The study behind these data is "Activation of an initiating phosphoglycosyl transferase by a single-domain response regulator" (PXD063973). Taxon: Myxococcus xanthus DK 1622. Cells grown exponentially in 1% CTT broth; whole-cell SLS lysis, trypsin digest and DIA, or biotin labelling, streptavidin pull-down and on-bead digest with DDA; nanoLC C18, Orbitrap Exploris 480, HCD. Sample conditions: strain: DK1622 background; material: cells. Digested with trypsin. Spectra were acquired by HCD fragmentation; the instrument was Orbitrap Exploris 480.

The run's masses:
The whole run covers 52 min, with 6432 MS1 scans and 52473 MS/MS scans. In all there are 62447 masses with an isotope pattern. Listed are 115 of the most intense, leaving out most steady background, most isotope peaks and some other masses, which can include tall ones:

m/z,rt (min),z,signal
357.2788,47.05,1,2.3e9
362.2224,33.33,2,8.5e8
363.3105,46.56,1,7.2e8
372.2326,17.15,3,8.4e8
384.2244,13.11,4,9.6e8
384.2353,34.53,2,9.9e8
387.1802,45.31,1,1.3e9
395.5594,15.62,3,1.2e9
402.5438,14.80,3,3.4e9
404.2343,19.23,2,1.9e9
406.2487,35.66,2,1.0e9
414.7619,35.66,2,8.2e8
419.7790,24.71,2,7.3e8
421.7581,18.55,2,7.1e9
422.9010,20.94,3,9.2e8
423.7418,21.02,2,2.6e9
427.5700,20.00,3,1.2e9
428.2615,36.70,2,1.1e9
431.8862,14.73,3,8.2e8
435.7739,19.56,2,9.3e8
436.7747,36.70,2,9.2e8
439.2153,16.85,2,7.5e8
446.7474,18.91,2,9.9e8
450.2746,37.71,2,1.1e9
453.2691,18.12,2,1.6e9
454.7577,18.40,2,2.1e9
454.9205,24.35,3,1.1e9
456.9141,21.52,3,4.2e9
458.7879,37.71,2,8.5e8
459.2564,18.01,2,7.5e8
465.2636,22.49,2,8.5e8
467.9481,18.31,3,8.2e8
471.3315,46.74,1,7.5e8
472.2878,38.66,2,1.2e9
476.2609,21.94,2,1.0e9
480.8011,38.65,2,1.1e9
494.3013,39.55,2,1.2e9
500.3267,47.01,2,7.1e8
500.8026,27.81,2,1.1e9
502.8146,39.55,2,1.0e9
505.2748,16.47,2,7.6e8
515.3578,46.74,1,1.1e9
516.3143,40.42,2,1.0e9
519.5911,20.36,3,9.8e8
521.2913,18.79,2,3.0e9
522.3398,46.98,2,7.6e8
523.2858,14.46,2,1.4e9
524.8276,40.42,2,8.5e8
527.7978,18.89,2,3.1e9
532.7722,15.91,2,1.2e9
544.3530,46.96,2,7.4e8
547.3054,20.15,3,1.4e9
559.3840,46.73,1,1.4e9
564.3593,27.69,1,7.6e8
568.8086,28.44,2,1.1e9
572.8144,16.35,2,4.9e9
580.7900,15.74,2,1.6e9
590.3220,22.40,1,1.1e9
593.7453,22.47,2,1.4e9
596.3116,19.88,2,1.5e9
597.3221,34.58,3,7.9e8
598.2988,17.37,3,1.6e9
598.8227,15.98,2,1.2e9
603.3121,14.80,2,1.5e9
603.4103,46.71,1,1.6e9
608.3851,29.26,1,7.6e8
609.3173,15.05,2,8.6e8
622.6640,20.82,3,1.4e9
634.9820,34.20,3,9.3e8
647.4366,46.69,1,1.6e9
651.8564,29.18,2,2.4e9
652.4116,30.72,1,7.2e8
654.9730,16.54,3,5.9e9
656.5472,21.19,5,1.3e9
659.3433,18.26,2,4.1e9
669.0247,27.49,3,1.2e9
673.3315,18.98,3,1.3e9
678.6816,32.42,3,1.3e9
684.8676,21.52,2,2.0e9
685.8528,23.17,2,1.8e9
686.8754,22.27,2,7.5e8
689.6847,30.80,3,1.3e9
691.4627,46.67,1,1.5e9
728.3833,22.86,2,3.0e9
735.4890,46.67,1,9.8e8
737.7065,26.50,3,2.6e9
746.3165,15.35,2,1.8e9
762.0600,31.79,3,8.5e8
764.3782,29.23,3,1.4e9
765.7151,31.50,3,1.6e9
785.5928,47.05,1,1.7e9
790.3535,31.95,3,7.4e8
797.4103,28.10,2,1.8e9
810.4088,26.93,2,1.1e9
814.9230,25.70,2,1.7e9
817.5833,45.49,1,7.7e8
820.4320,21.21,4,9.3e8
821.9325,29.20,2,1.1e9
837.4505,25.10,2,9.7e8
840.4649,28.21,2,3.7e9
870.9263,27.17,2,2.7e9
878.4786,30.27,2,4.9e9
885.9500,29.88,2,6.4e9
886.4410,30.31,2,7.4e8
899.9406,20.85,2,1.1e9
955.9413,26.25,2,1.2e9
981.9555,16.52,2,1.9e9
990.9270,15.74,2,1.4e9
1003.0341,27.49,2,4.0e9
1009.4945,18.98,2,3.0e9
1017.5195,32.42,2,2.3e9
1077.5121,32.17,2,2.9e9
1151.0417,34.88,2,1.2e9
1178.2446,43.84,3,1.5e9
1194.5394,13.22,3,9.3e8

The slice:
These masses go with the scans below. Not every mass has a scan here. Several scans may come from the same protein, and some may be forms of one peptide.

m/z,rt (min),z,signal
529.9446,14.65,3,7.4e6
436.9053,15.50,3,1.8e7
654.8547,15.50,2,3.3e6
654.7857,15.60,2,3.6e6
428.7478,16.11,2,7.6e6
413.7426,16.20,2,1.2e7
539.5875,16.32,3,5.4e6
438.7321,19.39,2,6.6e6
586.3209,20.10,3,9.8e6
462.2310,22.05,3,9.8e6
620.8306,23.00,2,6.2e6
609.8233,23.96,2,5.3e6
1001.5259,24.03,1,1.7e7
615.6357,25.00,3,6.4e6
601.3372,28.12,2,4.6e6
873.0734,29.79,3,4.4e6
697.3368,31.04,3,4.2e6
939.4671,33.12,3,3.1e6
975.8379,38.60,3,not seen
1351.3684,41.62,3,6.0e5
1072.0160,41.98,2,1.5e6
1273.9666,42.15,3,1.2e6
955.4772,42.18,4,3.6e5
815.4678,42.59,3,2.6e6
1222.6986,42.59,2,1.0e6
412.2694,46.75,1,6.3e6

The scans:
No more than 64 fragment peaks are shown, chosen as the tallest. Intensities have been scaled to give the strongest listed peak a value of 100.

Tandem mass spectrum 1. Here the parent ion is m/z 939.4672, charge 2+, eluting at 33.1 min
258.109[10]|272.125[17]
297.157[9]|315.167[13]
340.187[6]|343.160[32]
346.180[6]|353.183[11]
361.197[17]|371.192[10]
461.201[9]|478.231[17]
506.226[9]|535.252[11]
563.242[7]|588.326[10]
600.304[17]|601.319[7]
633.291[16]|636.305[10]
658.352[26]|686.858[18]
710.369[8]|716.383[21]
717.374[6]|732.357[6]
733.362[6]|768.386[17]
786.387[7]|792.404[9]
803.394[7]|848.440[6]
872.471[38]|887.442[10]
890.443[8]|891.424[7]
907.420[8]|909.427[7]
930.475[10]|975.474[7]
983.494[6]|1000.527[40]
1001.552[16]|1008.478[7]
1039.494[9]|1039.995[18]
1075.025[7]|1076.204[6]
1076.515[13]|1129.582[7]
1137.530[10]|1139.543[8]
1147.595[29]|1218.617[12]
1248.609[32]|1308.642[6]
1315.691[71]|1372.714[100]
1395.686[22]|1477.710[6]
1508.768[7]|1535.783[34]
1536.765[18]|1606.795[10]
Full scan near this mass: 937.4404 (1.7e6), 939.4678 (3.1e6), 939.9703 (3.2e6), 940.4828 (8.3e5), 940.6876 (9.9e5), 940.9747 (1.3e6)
Annotated peaks:
y(2) +WR 361.197
y(4) +QV 588.326
y(5) +Q 716.383
y(7) +GV 872.471
y(8) +Q 1000.527
y(9) +F 1147.595
y(10) +A 1218.617
y(11) +P 1315.691
y(11)(2+) 658.352
y(12) +G 1372.714
y(12)(2+) 686.858
y(13) +Y 1535.783
y(13)(2+) 768.386
y(14) +A 1606.795
b(3) +N[+0.9840]GV 272.125
b(4) +A 343.160
b(5) +Y 506.226
b(6) +G 563.242
y(8)-NH3 983.494
y(10)-NH3(2+) 601.319
a(4) 315.167
a(5) 478.231
a(6) 535.252
precursor-H2O(2+) 930.475
Plausible peptides:
1. N[+0.9840]GVAYGPAFQGVQQVWR - strong, 95%
Source protein: Polyketide synthase type I (MXAN_4526, Q1D3S9)

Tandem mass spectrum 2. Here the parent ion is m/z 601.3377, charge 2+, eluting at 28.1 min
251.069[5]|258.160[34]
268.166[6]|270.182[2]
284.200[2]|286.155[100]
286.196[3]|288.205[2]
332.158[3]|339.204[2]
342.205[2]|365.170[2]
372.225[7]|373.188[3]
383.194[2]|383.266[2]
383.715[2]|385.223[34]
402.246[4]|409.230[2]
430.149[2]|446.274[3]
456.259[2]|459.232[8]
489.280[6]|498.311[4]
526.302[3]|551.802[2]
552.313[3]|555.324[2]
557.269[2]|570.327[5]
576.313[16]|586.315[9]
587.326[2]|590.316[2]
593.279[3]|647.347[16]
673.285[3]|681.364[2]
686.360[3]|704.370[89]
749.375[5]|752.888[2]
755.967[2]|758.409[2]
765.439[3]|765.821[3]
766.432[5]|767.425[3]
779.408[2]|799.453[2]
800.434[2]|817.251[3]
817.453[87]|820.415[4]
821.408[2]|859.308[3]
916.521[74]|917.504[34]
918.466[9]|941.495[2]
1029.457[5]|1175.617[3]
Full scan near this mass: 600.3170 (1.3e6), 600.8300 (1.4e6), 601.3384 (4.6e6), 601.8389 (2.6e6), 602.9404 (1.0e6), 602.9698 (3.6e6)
Annotated peaks:
y(4) 402.246
y(5) +S 489.280
y(6) +S 576.313
y(7) +A 647.347
y(8) +G 704.370
y(9) +L 817.453
y(9)(2+) 409.230
y(10) +V 916.521
y(11)(2+) +W 551.802
b(2) +VW 286.155
b(3) +V 385.223
b(4) +L 498.311
b(5) +G 555.324
b(8) +ASS 800.434
y(8)-H2O 686.360
a(2) 258.160
int(VLG) 270.182
int(WVLG) 456.259
Plausible peptides:
1. VWVLGASSGLGR - very strong, 99%
Source protein: Polyketide synthase type I (MXAN_4526, Q1D3S9)

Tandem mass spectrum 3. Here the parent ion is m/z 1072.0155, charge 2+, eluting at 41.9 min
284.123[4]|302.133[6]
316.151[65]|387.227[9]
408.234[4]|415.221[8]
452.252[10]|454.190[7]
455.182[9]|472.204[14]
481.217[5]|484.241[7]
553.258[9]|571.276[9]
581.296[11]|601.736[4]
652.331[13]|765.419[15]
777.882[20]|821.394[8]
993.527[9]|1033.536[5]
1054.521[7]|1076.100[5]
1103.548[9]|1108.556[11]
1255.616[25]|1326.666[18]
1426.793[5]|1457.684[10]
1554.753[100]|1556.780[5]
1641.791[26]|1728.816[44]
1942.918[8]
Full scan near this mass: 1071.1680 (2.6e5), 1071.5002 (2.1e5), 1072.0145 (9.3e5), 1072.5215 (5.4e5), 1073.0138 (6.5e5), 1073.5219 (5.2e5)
Annotated peaks:
y(4) 452.252
y(5) +E 581.296
y(6) +A 652.331
y(7) +L 765.419
y(9) +EV 993.527
y(10) +D 1108.556
y(11) +F 1255.616
y(12) +A 1326.666
y(14) +PM 1554.753
y(14)(2+) 777.882
y(15) +S 1641.791
y(15)(2+) 821.394
y(16) +S 1728.816
y(18) +DV 1942.918
b(3) +TVD 316.151
b(4) +V 415.221
b(5)-H2O 484.241
b(6)-H2O 571.276
a(4) 387.227
int(DVS-H2O) 284.123
int(DVS) 302.133
Plausible peptides:
1. TVDVSSPMAFDEVLAETFGK - very strong, 99%
Source protein: Polyketide synthase type I (MXAN_4526, Q1D3S9)

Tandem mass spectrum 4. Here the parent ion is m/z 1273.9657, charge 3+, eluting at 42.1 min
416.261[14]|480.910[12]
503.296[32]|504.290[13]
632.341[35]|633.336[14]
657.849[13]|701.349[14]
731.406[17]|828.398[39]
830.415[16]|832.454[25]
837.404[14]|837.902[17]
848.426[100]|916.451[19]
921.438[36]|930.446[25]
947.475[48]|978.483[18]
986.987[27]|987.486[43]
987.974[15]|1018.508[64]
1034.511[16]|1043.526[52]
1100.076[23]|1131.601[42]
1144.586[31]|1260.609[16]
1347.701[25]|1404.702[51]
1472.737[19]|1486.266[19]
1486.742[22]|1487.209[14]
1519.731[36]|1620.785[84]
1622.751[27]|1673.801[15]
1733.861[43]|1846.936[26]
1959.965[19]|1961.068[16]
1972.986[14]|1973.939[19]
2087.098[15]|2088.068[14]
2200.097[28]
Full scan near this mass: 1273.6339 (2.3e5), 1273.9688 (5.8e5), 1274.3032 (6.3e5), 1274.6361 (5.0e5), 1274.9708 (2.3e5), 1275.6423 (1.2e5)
Annotated peaks:
y(3) +QLR 416.261
y(4) +S 503.296
y(5) +E 632.341
y(6) +V 731.406
y(7) +T 832.454
y(8) +D 947.475
y(9) +A 1018.508
y(10) +L 1131.601
y(12) +SE 1347.701
y(13) +G 1404.702
y(14) +D 1519.731
y(15) +T 1620.785
y(16) +I 1733.861
y(17) +L 1846.936
y(29)(2+) 1486.266
b(8) 848.426
b(11) +PAQ 1144.586
b(14)(2+) +GAE 701.349
b(15) +A 1472.737
b(18) +GGS 1673.801
b(18)(2+) 837.404
b(19)(2+) +W 930.446
b(20) +L 1972.986
b(20)(2+) 986.987
b(21)(2+) +L 1043.526
b(22)(2+) +I 1100.076
b(8)-H2O 830.415
b(18)-H2O(2+) 828.398
b(19)-H2O(2+) 921.438
b(20)-NH3(2+) 978.483
b(21)-H2O(2+) 1034.511
b(18)(2+) isotope 837.902
b(20)(2+) isotope 987.486
Plausible peptides:
1. HAPSVDQLPAQGAEAGGSWLLITDGSELADTVESQLR picked at isotope +1 - very strong, 99%
Source protein: Polyketide synthase type I (MXAN_4526, Q1D3S9)

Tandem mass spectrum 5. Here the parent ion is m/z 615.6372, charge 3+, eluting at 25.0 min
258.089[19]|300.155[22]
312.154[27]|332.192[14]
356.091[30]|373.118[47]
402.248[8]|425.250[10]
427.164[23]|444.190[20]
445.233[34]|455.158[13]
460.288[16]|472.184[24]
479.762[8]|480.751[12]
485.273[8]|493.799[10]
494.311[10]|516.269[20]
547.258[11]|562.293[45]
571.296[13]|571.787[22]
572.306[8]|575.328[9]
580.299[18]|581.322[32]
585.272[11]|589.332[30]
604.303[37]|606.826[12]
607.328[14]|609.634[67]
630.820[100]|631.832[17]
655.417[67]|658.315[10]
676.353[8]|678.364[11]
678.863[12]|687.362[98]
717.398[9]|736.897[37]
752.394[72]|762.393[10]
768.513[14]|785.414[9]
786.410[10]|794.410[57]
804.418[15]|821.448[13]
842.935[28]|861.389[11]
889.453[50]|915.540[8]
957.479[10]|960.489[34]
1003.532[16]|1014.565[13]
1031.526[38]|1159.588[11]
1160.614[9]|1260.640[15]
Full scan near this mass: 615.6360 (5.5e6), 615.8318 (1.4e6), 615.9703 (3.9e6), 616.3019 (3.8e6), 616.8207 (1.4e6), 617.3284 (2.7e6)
Annotated peaks:
y(4) 460.288
y(5) +E 589.332
y(6) +Y 752.394
y(7) +H 889.453
y(7)(2+) 445.233
y(8) +A 960.489
y(8)(2+) 480.751
y(9) +A 1031.526
y(9)(2+) 516.269
y(10) +Q 1159.588
y(10)(2+) 580.299
y(11) +T 1260.640
y(11)(2+) 630.820
y(12)(2+) +L 687.362
y(13)(2+) +V 736.897
y(14)(2+) +D 794.410
y(15)(2+) +P 842.935
y(15)(3+) 562.293
b(2) +C[+57.0215]P 258.089
b(3) +D 373.118
b(4) +V 472.184
b(5) +L 585.272
b(10)(2+) 547.258
y(5)-NH3 572.306
y(10)-H2O(2+) 571.296
y(10)-NH3(2+) 571.787
y(12)-H2O(2+) 678.364
y(14)-H2O(2+) 785.414
a(4) 444.190
precursor-H2O(3+) 609.634
int(PDV) 312.154
y(12)-H2O(2+) isotope 678.863
Plausible peptides:
1. C[+57.0215]PDVLTQAAHYETLAR - very strong, 99%
Source protein: Polyketide synthase type I (MXAN_4526, Q1D3S9)

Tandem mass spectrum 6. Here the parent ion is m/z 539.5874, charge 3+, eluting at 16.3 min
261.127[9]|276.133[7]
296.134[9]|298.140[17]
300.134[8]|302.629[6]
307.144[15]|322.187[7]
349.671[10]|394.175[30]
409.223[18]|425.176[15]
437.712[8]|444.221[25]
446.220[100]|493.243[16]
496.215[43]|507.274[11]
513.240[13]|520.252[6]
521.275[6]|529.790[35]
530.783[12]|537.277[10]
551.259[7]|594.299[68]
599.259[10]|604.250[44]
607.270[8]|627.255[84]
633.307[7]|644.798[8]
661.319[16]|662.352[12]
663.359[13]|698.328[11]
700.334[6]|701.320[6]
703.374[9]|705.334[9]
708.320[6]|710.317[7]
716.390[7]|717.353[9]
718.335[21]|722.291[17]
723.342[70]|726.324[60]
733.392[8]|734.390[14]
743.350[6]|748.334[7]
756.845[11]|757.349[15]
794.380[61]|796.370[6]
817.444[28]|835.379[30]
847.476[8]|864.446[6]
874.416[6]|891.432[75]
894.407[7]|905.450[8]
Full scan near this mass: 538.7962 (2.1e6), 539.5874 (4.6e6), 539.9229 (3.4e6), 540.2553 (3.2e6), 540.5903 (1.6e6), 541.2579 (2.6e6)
Annotated peaks:
y(2) +FR 322.187
y(3) +S 409.223
y(4) +Q 537.277
y(5) +G 594.299
y(6) +E 723.342
y(7) +A 794.380
y(8) +P 891.432
y(8)(2+) 446.220
y(12)(2+) 661.319
b(3) +ASH 296.134
b(4) +E 425.176
b(5) +A 496.215
b(6) +M 627.255
b(7) +V 726.324
b(9) +PA 894.407
y(4)-NH3 520.252
y(6)-H2O 705.334
b(7)-H2O 708.320
a(6) 599.259
a(7) 698.328
int(PAE) 298.140
Plausible peptides:
1. ASHEAMVPAEGQSFR - very strong, 99%
Source protein: Polyketide synthase type I (MXAN_4526, Q1D3S9)

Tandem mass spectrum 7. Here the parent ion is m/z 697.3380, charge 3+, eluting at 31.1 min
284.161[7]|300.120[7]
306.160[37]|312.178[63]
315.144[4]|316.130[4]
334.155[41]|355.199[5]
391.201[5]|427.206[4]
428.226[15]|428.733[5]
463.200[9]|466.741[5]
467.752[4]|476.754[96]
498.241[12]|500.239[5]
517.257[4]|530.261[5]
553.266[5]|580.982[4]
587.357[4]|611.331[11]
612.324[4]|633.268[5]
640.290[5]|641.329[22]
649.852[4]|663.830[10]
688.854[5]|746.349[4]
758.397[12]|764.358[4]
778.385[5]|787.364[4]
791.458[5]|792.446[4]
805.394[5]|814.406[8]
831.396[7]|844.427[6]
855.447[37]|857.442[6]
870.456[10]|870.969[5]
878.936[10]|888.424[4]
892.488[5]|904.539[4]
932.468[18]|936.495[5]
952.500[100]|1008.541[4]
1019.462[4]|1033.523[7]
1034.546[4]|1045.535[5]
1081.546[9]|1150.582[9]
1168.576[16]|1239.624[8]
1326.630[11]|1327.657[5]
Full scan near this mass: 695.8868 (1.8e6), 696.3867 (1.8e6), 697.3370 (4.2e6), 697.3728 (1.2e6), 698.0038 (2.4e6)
Annotated peaks:
y(2) +HR 312.178
y(3) +D 427.206
y(4) +A 498.241
y(5) +L 611.331
y(6) +F 758.397
y(7) +P 855.447
y(7)(2+) 428.226
y(8) +P 952.500
y(8)(2+) 476.754
y(9) +E 1081.546
y(10) +S 1168.576
y(11) +A 1239.624
y(12) +S 1326.630
y(12)(2+) 663.830
y(15)(2+) +STL 814.406
y(16)(2+) +E 878.936
b(2) +FW 334.155
b(3) +E 463.200
b(6) +STL 764.358
y(8)-H2O(2+) 467.752
y(10)-H2O 1150.582
y(15)-H2O(2+) 805.394
b(5)-H2O 633.268
b(6)-H2O 746.349
a(2) 306.160
int(WE) 316.130
int(PPFLAD) 641.329
Plausible peptides:
1. FWESTLSASEPPFLADHR - very strong, 99%
Source protein: Polyketide synthase type I (MXAN_4526, Q1D3S9)

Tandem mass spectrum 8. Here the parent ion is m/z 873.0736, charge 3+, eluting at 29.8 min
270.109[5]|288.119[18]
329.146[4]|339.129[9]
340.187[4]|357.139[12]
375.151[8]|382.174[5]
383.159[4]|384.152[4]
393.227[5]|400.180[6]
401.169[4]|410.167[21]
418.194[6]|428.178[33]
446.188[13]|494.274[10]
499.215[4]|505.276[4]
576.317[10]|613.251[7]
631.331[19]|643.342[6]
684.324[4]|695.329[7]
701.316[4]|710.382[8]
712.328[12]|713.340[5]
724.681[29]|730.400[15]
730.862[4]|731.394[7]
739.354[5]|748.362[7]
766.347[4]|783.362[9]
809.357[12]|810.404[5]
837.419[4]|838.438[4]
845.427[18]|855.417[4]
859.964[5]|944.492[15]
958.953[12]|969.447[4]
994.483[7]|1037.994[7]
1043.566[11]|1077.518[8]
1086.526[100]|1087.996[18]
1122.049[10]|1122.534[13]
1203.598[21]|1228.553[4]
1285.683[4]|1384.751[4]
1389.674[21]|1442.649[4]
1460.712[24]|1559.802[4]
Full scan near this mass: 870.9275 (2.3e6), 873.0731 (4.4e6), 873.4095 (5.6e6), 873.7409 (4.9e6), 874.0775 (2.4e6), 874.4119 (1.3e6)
Annotated peaks:
y(3) +FAR 393.227
y(4) +T 494.274
y(5) +H 631.331
y(6) +V 730.400
y(7) +D 845.427
y(8) +V 944.492
y(9) +V 1043.566
y(10) +C[+57.0215] 1203.598
y(11) +W 1389.674
y(12) +A 1460.712
y(12)(2+) 730.862
y(13) +V 1559.802
y(14)(2+) +N 837.419
y(17)(2+) +GDA 958.953
y(18)(2+) +A 994.483
y(19)(2+) +S 1037.994
y(20)(2+) +P 1086.526
y(21)(2+) +A 1122.049
b(4) 375.151
b(5) +A 446.188
b(8) +PSA 701.316
b(14) 1228.553
y(20)-H2O(2+) 1077.518
b(4)-H2O 357.139
b(5)-H2O 428.178
a(5) 418.194
int(SEA-H2O) 270.109
int(SEA) 288.119
int(PSAGDA) 499.215
Plausible peptides:
1. GTSEAPSAGDANVAWC[+57.0215]VVDVHTFAR - very strong, 98%
Source protein: Polyketide synthase type I (MXAN_4526, Q1D3S9)

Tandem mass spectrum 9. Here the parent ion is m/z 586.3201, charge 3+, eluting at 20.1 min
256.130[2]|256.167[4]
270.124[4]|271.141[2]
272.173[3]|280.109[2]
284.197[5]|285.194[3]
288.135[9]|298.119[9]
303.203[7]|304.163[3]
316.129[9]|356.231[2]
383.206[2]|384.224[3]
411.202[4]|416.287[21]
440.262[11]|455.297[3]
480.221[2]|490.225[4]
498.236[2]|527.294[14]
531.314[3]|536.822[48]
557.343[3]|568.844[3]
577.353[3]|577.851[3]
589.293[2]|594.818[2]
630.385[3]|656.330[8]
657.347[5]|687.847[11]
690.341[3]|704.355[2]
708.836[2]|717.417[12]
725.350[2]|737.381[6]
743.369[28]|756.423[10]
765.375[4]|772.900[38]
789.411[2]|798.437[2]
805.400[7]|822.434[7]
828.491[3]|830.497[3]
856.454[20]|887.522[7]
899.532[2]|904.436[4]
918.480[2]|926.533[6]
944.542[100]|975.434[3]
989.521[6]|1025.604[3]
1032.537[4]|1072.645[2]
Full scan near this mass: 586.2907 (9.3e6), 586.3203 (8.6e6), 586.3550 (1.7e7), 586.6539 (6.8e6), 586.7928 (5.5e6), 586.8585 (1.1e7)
Annotated peaks:
y(2) +ER 304.163
y(4) +GE 490.225
y(5) +V 589.293
y(6) +T 690.341
y(7) +V 789.411
y(8) +D 904.436
y(9) +K 1032.537
y(11)(2+) +GV 594.818
y(13)(2+) +GE 687.847
y(14)(2+) +V 737.381
y(15)(2+) +A 772.900
y(16)(2+) +V 822.434
b(3) +IVA 284.197
Plausible peptides:
1. IVAVGEGVKDVTVGEER - very strong, 99%
Source protein: Polyketide synthase type I (MXAN_4526, Q1D3S9)
Likely interfering peptide: VKGGLSVDIGVK, charge 2, m/z 586.36; its peaks: b(3) 285.194, y(3) 303.203, y(4) 416.287, b(5) 455.297, y(5) 531.314, y(6) 630.385, y(7) 717.417, b(8) 756.423, y(8) 830.497, y(9) 887.522, b(10) 926.533, y(10) 944.542, b(11) 1025.604

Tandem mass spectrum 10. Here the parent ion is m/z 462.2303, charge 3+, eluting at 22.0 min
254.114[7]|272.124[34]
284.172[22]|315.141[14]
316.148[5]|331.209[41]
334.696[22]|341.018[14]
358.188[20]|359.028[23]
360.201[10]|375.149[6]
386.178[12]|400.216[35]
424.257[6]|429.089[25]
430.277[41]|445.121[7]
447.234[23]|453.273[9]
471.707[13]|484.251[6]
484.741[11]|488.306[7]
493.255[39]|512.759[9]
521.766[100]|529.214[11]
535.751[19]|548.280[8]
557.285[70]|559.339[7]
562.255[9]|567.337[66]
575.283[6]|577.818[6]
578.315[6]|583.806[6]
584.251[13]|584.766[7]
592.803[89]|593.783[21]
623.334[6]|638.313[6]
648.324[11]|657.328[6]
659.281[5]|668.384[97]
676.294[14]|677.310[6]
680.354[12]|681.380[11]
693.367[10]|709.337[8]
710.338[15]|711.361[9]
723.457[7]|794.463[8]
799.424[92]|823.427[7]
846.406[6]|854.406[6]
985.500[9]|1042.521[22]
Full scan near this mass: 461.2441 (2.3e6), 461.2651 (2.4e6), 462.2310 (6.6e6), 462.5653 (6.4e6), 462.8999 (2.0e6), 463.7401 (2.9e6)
Annotated peaks:
y(3) +VGR 331.209
y(4) +V 430.277
y(5) +H 567.337
y(5)(2+) 284.172
y(6) +T 668.384
y(6)(2+) 334.696
y(7) +M 799.424
y(7)(2+) 400.216
y(8) +W 985.500
y(8)(2+) 493.255
y(9) +G 1042.521
y(9)(2+) 521.766
y(10)(2+) +A 557.285
y(11)(2+) +A 592.803
y(12)(2+) +E 657.328
b(3) +AEA 272.124
y(8)-H2O(2+) 484.251
y(8)-NH3(2+) 484.741
y(9)-H2O(2+) 512.759
y(10)-H2O(2+) 548.280
y(12)-H2O(2+) 648.324
b(3)-H2O 254.114
int(GWM) 375.149
Plausible peptides:
1. AEAAGWMTHVVGR - very strong, 99%
Source protein: Polyketide synthase type I (MXAN_4526, Q1D3S9)

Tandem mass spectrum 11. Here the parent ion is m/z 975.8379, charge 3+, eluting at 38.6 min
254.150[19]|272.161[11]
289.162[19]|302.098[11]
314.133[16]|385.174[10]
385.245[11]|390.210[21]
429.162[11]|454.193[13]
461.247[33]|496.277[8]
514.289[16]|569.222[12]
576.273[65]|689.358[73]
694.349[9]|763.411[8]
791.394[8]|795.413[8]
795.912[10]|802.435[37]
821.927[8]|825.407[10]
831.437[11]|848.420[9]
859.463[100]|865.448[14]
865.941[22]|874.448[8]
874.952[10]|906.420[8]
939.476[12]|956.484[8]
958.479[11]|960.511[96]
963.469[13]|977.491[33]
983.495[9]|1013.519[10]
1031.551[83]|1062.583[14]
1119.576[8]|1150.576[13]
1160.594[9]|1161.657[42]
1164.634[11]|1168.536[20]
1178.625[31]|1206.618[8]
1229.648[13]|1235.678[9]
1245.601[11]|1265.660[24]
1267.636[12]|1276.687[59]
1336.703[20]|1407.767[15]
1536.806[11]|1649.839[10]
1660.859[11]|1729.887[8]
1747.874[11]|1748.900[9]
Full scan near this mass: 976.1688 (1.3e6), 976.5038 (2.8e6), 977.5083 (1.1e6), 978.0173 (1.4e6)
Annotated peaks:
y(3) +GGR 289.162
y(4) +T 390.210
y(5) +A 461.247
y(6) +D 576.273
y(7) +L 689.358
y(8) +L 802.435
y(9) +G 859.463
y(10) +T 960.511
y(11) +A 1031.551
y(12) +F 1178.625
y(13) +S 1265.660
y(14) +A 1336.703
y(17) +PTD 1649.839
y(17)(2+) 825.407
y(25)(2+) 1206.618
b(3) +ASL 272.161
b(4) +L 385.245
b(5) +E 514.289
b(11) 1062.583
b(12) +V 1161.657
b(13) +D 1276.687
b(16)(2+) +PTD 795.413
b(17) +A 1660.859
b(18) +S 1747.874
b(18)(2+) 874.448
b(20)(2+) +FA 983.495
y(12)-H2O 1160.594
b(3)-H2O 254.150
b(5)-H2O 496.277
b(17)-H2O(2+) 821.927
b(18)-H2O 1729.887
b(18)-H2O(2+) 865.448
int(DPT) 314.133
int(PTDA) 385.174
int(DPTD) 429.162
b(16)(2+) isotope 795.912
b(18)(2+) isotope 874.952
Plausible peptides:
1. ASLLELGAAHVVDPTDASFATGLLDATGGR - very strong, 99%
Source protein: Polyketide synthase type I (MXAN_4526, Q1D3S9)

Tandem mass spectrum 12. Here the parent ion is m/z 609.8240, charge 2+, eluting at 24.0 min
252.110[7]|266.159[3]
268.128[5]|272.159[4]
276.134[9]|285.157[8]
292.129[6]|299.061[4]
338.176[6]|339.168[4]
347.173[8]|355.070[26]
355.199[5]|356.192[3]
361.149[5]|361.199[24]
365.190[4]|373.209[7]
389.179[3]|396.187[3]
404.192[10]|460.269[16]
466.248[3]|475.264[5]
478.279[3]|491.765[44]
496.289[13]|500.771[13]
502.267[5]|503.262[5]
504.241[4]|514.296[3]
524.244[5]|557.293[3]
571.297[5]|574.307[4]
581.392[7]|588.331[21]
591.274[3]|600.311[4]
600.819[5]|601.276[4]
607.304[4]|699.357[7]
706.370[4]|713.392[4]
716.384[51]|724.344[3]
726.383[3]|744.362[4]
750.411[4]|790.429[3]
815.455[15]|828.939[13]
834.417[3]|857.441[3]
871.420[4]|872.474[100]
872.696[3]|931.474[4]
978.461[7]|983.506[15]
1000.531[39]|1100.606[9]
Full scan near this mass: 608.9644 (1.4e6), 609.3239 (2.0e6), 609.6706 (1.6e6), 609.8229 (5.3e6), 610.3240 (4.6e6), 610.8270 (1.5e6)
Relative to scan 1, this peptide measures about 659.29 Da lighter. The peaks in common include that scan's y(2), y(4), y(5), y(7) and y(8).
Annotated peaks:
y(2) +WR 361.199
y(3) +V 460.269
y(4) +Q 588.331
y(5) +Q 716.384
y(6) +V 815.455
y(7) +G 872.474
y(8) +Q 1000.531
y(8)(2+) 500.771
y(9)(2+) +F 574.307
b(3) +AFQ 347.173
b(4) +G 404.192
b(5) +V 503.262
y(4)-NH3 571.297
y(5)-NH3 699.357
y(8)-NH3 983.506
a(5) 475.264
precursor-H2O(2+) 600.819
int(FQ) 276.134
int(QGV) 285.157
int(VQQ) 356.192
Plausible peptides:
1. AFQGVQQVWR - very strong, 99%
Source protein: Polyketide synthase type I (MXAN_4526, Q1D3S9)

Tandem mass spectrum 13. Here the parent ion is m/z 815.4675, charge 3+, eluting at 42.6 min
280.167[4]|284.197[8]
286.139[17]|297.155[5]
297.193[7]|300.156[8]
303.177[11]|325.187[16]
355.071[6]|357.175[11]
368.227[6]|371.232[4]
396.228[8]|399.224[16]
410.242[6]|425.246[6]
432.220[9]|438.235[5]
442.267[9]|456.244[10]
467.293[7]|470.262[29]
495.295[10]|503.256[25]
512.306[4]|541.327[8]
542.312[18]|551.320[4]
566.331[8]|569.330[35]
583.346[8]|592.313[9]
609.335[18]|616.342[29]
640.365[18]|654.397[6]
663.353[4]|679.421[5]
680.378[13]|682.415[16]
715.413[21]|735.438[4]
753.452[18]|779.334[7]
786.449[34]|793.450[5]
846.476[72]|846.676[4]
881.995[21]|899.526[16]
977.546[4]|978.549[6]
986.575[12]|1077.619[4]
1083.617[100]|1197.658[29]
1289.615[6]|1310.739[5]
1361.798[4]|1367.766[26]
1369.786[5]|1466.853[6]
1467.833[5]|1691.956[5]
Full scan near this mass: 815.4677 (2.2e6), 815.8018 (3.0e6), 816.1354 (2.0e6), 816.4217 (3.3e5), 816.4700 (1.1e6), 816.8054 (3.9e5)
Annotated peaks:
y(3) +GAR 303.177
y(4) +E 432.220
y(5) +A 503.256
y(6) +L 616.342
y(7) +V 715.413
y(8) +A 786.449
y(9) +L 899.526
y(10) +S 986.575
y(11) +P 1083.617
y(11)(2+) 542.312
y(12) +N 1197.658
y(13) +L 1310.739
y(14) +G 1367.766
y(15) +V 1466.853
y(18) +PGA 1691.956
y(18)(2+) 846.476
y(19)(2+) +A 881.995
b(3) +GLD 286.139
b(4) +L 399.224
b(5) +A 470.262
b(6) +V 569.330
b(7) +I 682.415
b(8) +A 753.452
b(12) 1077.619
b(15) +GLN 1361.798
b(6)-H2O 551.320
b(8)-H2O 735.438
a(4) 371.232
a(5) 442.267
int(LAV) 284.197
int(APGA) 297.155
int(DLA) 300.156
int(LNP) 325.187
int(PGAVGL) 495.295
Plausible peptides:
1. GLDLAVIAPGAVGLNPSLAVLAEGAR - very strong, 99%
Source protein: Polyketide synthase type I (MXAN_4526, Q1D3S9)

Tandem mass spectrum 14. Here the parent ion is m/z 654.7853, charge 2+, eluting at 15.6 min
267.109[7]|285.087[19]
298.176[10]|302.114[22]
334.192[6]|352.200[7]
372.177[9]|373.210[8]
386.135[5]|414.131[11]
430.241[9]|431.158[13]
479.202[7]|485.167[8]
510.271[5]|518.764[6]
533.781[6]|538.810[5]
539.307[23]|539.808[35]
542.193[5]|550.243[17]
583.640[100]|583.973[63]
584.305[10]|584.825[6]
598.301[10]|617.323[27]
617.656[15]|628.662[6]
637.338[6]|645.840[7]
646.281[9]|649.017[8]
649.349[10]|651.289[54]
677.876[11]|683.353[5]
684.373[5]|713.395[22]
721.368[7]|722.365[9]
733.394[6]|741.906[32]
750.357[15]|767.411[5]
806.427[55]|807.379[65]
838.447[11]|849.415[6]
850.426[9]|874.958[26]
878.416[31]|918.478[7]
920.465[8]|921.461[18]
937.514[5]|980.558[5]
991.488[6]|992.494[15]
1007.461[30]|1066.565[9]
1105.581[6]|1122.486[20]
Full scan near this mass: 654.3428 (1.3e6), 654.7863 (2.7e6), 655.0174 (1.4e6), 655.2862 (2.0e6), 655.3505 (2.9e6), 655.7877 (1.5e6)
Annotated peaks:
y(4) 479.202
y(5) +A 550.243
y(6) +T 651.289
y(7) +V 750.357
y(8) +G 807.379
y(9) +A 878.416
y(10) +E 1007.461
y(11) +D 1122.486
b(2) +WD 302.114
b(3) +E 431.158
Plausible peptides:
1. WDEAGVTAC[+57.0215]SGR - very strong, 99%
Source protein: Polyketide synthase type I (MXAN_4526, Q1D3S9)

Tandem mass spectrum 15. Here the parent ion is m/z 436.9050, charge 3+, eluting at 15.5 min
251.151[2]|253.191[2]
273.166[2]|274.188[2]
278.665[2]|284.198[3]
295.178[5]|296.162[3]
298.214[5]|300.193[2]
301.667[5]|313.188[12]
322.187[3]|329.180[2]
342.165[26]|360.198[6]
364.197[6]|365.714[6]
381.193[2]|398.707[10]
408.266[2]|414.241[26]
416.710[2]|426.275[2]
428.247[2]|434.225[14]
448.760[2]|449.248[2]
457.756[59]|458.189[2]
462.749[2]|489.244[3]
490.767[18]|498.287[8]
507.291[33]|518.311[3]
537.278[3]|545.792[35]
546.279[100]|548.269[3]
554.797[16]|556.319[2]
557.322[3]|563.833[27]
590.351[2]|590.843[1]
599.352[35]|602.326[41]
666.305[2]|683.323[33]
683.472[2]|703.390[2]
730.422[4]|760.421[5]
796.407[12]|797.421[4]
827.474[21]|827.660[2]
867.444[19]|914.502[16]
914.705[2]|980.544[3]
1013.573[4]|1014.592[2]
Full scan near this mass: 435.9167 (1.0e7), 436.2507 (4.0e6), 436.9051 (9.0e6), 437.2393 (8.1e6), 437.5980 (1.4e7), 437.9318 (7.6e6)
Annotated peaks:
y(3) +QGR 360.198
y(4) +E 489.244
y(6) +HG 683.323
y(6)(2+) 342.165
y(7) +L 796.407
y(7)(2+) 398.707
y(8) +A 867.444
y(8)(2+) 434.225
y(9)(2+) +L 490.767
y(10)(2+) +Q 554.797
b(3) +TVQ 329.180
y(10)-H2O(2+) 545.792
y(10)-NH3(2+) 546.279
int(LH) 251.151
int(QLA) 313.188
int(ALH) 322.187
int(QLAL) 426.275
Plausible peptides:
1. TVQLALHGEQGR - very strong, 99%
Source protein: Polyketide synthase type I (MXAN_4526, Q1D3S9)
Likely interfering peptide: IAIVSPKPQTTR, charge 3, m/z 437.60; its peaks: b(3) 298.214, y(5) 602.326, y(6) 730.422, y(7) 827.474, y(8) 914.502, y(9) 1013.573

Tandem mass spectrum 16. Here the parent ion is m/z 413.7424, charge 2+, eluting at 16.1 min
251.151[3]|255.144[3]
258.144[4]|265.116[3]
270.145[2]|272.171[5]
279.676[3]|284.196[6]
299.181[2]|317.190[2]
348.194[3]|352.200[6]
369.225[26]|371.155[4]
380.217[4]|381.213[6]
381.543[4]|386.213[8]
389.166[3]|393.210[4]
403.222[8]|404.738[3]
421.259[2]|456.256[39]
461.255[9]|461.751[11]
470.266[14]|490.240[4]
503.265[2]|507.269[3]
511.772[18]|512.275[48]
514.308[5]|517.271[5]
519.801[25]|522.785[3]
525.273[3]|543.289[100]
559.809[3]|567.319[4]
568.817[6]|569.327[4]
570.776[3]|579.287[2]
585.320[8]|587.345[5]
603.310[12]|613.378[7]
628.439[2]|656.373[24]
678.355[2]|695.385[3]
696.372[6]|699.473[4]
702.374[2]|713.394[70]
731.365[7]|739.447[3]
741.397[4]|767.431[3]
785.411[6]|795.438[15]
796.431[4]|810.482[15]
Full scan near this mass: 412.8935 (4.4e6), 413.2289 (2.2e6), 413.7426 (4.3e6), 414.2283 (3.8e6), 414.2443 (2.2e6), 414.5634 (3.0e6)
Annotated peaks:
y(2) +PR 272.171
y(3) +P 369.225
y(4) +S 456.256
y(5) +S 543.289
y(6) +L 656.373
y(7) +G 713.394
b(3) +LGL 284.196
y(2)-NH3 255.144
y(3)-NH3 352.200
y(5)-H2O 525.273
y(7)-H2O 695.385
y(7)-NH3 696.372
y(7)-H2O(2+) 348.194
precursor-H2O(2+) 404.738
int(GLS) 258.144
Plausible peptides:
1. LGLSSPPR - very strong, 99%
Source protein: Polyketide synthase type I (MXAN_4526, Q1D3S9)

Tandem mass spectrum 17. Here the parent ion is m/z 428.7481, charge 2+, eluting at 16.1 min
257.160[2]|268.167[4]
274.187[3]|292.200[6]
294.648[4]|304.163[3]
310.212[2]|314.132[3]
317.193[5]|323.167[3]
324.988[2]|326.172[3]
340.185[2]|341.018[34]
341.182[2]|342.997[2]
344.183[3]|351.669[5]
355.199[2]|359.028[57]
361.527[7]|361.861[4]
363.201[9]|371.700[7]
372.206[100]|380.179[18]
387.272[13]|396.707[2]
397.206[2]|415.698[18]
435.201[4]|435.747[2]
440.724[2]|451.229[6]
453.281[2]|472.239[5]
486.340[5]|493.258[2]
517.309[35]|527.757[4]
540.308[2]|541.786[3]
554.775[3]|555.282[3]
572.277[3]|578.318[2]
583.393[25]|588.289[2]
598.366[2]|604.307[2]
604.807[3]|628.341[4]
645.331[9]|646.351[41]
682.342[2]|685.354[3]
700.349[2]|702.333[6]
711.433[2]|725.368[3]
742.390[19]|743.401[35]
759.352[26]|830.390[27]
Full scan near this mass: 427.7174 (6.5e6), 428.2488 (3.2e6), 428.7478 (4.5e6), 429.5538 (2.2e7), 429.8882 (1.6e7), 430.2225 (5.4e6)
Annotated peaks:
y(3) +AAR 317.193
y(5) +SL 517.309
y(6) +E 646.351
y(7) +P 743.401
y(7)(2+) 372.206
b(3) +LPE 340.185
b(5) +SL 540.308
y(6)-H2O 628.341
y(7)-H2O(2+) 363.201
int(PES) 314.132
Plausible peptides:
1. LPESLAAR - strong, 90%
Source protein: Polyketide synthase type I (MXAN_4526, Q1D3S9)

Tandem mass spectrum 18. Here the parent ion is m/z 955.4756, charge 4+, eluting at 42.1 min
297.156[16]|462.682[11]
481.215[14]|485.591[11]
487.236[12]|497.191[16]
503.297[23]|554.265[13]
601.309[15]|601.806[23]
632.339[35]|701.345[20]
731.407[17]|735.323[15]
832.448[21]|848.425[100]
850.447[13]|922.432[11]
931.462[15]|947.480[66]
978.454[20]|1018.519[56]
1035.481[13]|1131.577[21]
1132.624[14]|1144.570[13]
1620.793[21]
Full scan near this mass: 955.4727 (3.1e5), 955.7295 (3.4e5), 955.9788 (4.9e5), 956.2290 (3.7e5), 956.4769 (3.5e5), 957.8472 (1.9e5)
Annotated peaks:
y(4) 503.297
y(5) +E 632.339
y(6) +V 731.407
y(7) +T 832.448
y(8) +D 947.480
y(9) +A 1018.519
y(15) 1620.793
b(8) 848.425
b(11) +PAQ 1144.570
b(12)(2+) +G 601.309
b(14)(2+) +AE 701.345
b(20)-NH3(2+) 978.454
int(PAQ) 297.156
Plausible peptides:
1. HAPSVDQLPAQGAEAGGSWLLITDGSELADTVESQLR - strong, 90%
Source protein: Polyketide synthase type I (MXAN_4526, Q1D3S9)

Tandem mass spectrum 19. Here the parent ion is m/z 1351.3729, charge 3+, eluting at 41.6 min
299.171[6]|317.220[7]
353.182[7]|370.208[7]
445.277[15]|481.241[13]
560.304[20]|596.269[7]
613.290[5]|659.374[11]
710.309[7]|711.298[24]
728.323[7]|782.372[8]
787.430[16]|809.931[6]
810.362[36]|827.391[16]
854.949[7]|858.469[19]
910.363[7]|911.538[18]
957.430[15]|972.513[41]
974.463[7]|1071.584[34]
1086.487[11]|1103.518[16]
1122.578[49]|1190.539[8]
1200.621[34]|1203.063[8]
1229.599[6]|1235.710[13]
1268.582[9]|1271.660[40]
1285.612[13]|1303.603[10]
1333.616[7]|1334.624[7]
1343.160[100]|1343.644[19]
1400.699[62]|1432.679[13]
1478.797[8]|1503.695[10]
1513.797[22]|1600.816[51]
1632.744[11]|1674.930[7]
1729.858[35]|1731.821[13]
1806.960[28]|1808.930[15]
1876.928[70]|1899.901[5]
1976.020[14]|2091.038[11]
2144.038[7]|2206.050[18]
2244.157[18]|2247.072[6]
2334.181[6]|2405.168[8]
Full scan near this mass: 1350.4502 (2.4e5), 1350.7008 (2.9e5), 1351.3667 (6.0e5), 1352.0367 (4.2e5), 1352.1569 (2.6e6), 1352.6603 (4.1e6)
Annotated peaks:
y(8) 911.538
y(12) 1235.710
y(16) 1674.930
y(21) 2244.157
y(21)(2+) 1122.578
b(13) 1478.797
b(17) 1806.960
y(13)-NH3(2+) 659.374
b(15)-H2O(2+) 809.931
Plausible peptides:
1. IHPALLDAC[+57.0215]FQLVSAAVPPEDMPQDVGPAVPVALENLR picked at isotope +2 - very weak, 30%
Source protein: Polyketide synthase type I (MXAN_4526, Q1D3S9), if the peptide is right

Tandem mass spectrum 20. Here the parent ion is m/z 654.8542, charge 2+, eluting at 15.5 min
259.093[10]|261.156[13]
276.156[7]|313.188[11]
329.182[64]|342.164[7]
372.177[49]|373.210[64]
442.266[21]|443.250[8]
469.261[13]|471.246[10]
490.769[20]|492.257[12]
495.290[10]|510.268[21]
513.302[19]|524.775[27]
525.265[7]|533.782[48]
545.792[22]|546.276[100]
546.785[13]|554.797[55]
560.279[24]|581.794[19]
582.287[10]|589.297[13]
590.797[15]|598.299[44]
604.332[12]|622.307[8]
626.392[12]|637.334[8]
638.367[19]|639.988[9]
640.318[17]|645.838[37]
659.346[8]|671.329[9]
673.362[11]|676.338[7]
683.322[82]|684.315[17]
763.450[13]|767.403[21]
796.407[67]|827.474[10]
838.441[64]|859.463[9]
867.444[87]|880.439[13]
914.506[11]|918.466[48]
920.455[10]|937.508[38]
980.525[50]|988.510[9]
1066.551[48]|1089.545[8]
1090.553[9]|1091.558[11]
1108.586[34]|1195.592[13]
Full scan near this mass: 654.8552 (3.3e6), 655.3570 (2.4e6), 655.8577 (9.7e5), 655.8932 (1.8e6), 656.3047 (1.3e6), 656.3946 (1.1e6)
Same neutral mass as scan 15, in a different charge state and at about the same time. Shared peaks include that scan's b(3), y(6), y(6)(2+), y(7), y(8), y(9)(2+) and y(10)(2+).
Annotated peaks:
y(6) 683.322
y(6)(2+) 342.164
y(7) +L 796.407
y(8) +A 867.444
y(9) +L 980.525
y(9)(2+) 490.769
y(10) +Q 1108.586
y(10)(2+) 554.797
y(11)(2+) +V 604.332
b(3) +TVQ 329.182
b(4) +L 442.266
b(5) +A 513.302
b(6) +L 626.392
b(7) +H 763.450
y(10)-NH3 1091.558
y(10)-H2O(2+) 545.792
b(5)-H2O 495.290
int(QLA) 313.188
Plausible peptides:
1. TVQLALHGEQGR - very strong, 99%
Source protein: Polyketide synthase type I (MXAN_4526, Q1D3S9)

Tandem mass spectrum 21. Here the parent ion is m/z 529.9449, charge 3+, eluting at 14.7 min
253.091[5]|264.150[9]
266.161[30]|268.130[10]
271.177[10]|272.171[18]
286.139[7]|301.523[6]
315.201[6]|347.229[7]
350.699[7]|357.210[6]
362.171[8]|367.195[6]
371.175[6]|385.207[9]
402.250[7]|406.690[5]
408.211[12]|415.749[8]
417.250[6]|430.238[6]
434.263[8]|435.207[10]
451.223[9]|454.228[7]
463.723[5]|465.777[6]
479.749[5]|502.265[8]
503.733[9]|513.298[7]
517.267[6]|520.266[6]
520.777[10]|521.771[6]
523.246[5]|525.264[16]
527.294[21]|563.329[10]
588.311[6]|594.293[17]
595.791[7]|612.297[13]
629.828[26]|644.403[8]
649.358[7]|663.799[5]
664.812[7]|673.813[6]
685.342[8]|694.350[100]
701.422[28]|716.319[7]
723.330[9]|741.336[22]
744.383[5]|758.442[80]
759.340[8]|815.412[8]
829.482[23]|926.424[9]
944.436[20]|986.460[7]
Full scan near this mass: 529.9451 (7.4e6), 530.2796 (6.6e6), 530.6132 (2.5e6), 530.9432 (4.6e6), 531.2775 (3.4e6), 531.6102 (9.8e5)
Annotated peaks:
y(3) +TVK 347.229
y(4) +S 434.263
y(5)(2+) +P 266.161
y(6) +L 644.403
y(7) +G 701.422
y(8) +G 758.442
y(9) +A 829.482
b(3) +EVK 357.210
b(10) 944.436
y(5)-H2O 513.298
b(4)-H2O 454.228
b(5)-H2O 525.264
b(6)-H2O 612.297
b(7)-H2O 741.336
b(7)-H2O(2+) 371.175
b(8)-H2O(2+) 406.690
b(9)-H2O(2+) 435.207
b(10)-H2O 926.424
b(10)-H2O(2+) 463.723
b(11)-H2O(2+) 520.266
int(PST-H2O) 268.130
int(PST) 286.139
int(PSTV) 385.207
Plausible peptides:
1. EVKDASEAGGLPSTVK - very strong, 99%
Source protein: Polyketide synthase type I (MXAN_4526, Q1D3S9)

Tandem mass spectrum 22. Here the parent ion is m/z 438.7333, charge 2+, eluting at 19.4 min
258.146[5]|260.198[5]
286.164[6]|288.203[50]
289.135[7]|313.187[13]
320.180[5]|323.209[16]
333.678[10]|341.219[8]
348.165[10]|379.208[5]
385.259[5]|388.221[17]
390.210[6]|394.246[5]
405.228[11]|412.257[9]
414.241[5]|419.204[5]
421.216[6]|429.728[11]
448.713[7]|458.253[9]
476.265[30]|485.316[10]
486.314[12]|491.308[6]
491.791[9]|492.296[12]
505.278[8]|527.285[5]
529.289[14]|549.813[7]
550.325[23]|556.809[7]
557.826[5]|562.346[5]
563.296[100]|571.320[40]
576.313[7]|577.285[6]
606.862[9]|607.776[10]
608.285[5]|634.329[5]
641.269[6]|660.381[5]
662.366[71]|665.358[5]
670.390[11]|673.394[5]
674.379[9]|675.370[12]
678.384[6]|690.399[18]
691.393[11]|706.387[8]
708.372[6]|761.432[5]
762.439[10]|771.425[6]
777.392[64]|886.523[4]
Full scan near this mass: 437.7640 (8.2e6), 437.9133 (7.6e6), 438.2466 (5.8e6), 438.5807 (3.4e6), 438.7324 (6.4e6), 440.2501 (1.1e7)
Annotated peaks:
y(3) +VMR 405.228
y(4) +A 476.265
y(5) +S 563.296
y(6) +V 662.366
y(7) +D 777.392
y(2)-NH3 289.135
y(4)-H2O 458.253
precursor-H2O(2+) 429.728
int(VSA) 258.146
Plausible peptides:
1. VDVSAVMR - very strong, 99%
Source protein: Polyketide synthase type I (MXAN_4526, Q1D3S9)

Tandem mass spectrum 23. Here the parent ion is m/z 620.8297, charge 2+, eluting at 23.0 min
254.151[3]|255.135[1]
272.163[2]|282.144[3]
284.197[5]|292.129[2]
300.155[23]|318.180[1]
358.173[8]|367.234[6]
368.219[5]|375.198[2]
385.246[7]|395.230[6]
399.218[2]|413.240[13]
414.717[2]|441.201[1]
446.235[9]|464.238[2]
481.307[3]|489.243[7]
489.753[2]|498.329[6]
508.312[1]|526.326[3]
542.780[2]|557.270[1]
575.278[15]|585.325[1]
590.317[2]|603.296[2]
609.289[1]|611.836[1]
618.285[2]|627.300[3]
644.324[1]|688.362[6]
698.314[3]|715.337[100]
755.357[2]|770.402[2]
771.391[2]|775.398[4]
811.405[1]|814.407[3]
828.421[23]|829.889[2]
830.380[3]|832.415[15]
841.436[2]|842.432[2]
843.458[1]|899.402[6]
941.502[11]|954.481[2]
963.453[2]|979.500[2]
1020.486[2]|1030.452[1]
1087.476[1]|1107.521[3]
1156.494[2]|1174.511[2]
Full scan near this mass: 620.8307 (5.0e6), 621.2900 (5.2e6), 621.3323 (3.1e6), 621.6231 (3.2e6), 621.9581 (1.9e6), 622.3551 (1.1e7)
Annotated peaks:
y(4) 489.243
y(5) +E 618.285
y(6) +P 715.337
y(6)(2+) 358.173
y(7) +L 828.421
y(7)(2+) 414.717
y(8) +L 941.502
b(3) +EGL 300.155
b(4) +L 413.240
b(5) +L 526.326
y(6)-NH3 698.314
b(3)-H2O 282.144
b(4)-H2O 395.230
b(5)-H2O 508.312
a(3) 272.163
a(4) 385.246
a(5) 498.329
int(GLL) 284.197
Plausible peptides:
1. EGLLLPEGQER - very strong, 99%
Source protein: Polyketide synthase type I (MXAN_4526, Q1D3S9)
Likely interfering peptide: KMGFYQSGMGSLEAEAR, charge 3, m/z 621.29; its peaks: y(3) 375.198, y(4) 446.235, y(5) 575.278, b(5) 627.300, y(6) 688.362, b(6) 755.357, y(7) 775.398, y(8) 832.415, y(9) 963.453, y(10) 1020.486, b(9) 1030.452, b(10) 1087.476

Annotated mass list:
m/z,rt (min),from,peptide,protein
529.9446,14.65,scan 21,EVKDASEAGGLPSTVK,Polyketide synthase type I (Q1D3S9)
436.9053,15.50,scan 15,TVQLALHGEQGR,Polyketide synthase type I (Q1D3S9)
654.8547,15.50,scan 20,TVQLALHGEQGR,Polyketide synthase type I (Q1D3S9)
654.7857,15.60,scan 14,WDEAGVTAC[+57.0215]SGR,Polyketide synthase type I (Q1D3S9)
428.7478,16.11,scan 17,LPESLAAR,Polyketide synthase type I (Q1D3S9)
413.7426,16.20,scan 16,LGLSSPPR,Polyketide synthase type I (Q1D3S9)
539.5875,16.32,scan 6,ASHEAMVPAEGQSFR,Polyketide synthase type I (Q1D3S9)
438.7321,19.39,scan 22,VDVSAVMR,Polyketide synthase type I (Q1D3S9)
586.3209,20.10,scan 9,IVAVGEGVKDVTVGEER,Polyketide synthase type I (Q1D3S9)
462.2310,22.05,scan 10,AEAAGWMTHVVGR,Polyketide synthase type I (Q1D3S9)
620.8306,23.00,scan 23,EGLLLPEGQER,Polyketide synthase type I (Q1D3S9)
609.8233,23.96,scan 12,AFQGVQQVWR,Polyketide synthase type I (Q1D3S9)
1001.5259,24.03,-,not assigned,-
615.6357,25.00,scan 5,C[+57.0215]PDVLTQAAHYETLAR,Polyketide synthase type I (Q1D3S9)
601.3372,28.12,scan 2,VWVLGASSGLGR,Polyketide synthase type I (Q1D3S9)
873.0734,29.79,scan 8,GTSEAPSAGDANVAWC[+57.0215]VVDVHTFAR,Polyketide synthase type I (Q1D3S9)
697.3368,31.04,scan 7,FWESTLSASEPPFLADHR,Polyketide synthase type I (Q1D3S9)
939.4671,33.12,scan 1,N[+0.9840]GVAYGPAFQGVQQVWR,Polyketide synthase type I (Q1D3S9)
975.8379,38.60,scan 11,ASLLELGAAHVVDPTDASFATGLLDATGGR,Polyketide synthase type I (Q1D3S9)
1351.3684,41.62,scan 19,IHPALLDAC[+57.0215]FQLVSAAVPPEDMPQDVGPAVPVALENLR picked at isotope +2 (only a guess),"Polyketide synthase type I (Q1D3S9), if the peptide is right"
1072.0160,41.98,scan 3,TVDVSSPMAFDEVLAETFGK,Polyketide synthase type I (Q1D3S9)
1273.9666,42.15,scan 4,HAPSVDQLPAQGAEAGGSWLLITDGSELADTVESQLR picked at isotope +1,Polyketide synthase type I (Q1D3S9)
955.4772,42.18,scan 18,HAPSVDQLPAQGAEAGGSWLLITDGSELADTVESQLR,Polyketide synthase type I (Q1D3S9)
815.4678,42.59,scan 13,GLDLAVIAPGAVGLNPSLAVLAEGAR,Polyketide synthase type I (Q1D3S9)
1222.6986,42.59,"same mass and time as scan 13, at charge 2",GLDLAVIAPGAVGLNPSLAVLAEGAR,Polyketide synthase type I (Q1D3S9)
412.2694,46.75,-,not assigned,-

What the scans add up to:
- Scans 1, 2, 3, 4, 5, 6, 7, 8, 9, 10, 11, 12, 13, 14, 15, 16, 17, 18, 20, 21, 22 and 23: 20 peptides of Polyketide synthase type I (MXAN_4526, Q1D3S9). These scans cover residues 951-968, 1006-1028, 1039-1051, 1074-1106, 1117-1124, 1238-1274, 1294-1313, 1350-1357, 1401-1408, 1449-1463, 1508-1536, 1593-1604, 1628-1683, 1689-1713 and 1725-1740 of its 2146 residues. Scan 19 may belong here too.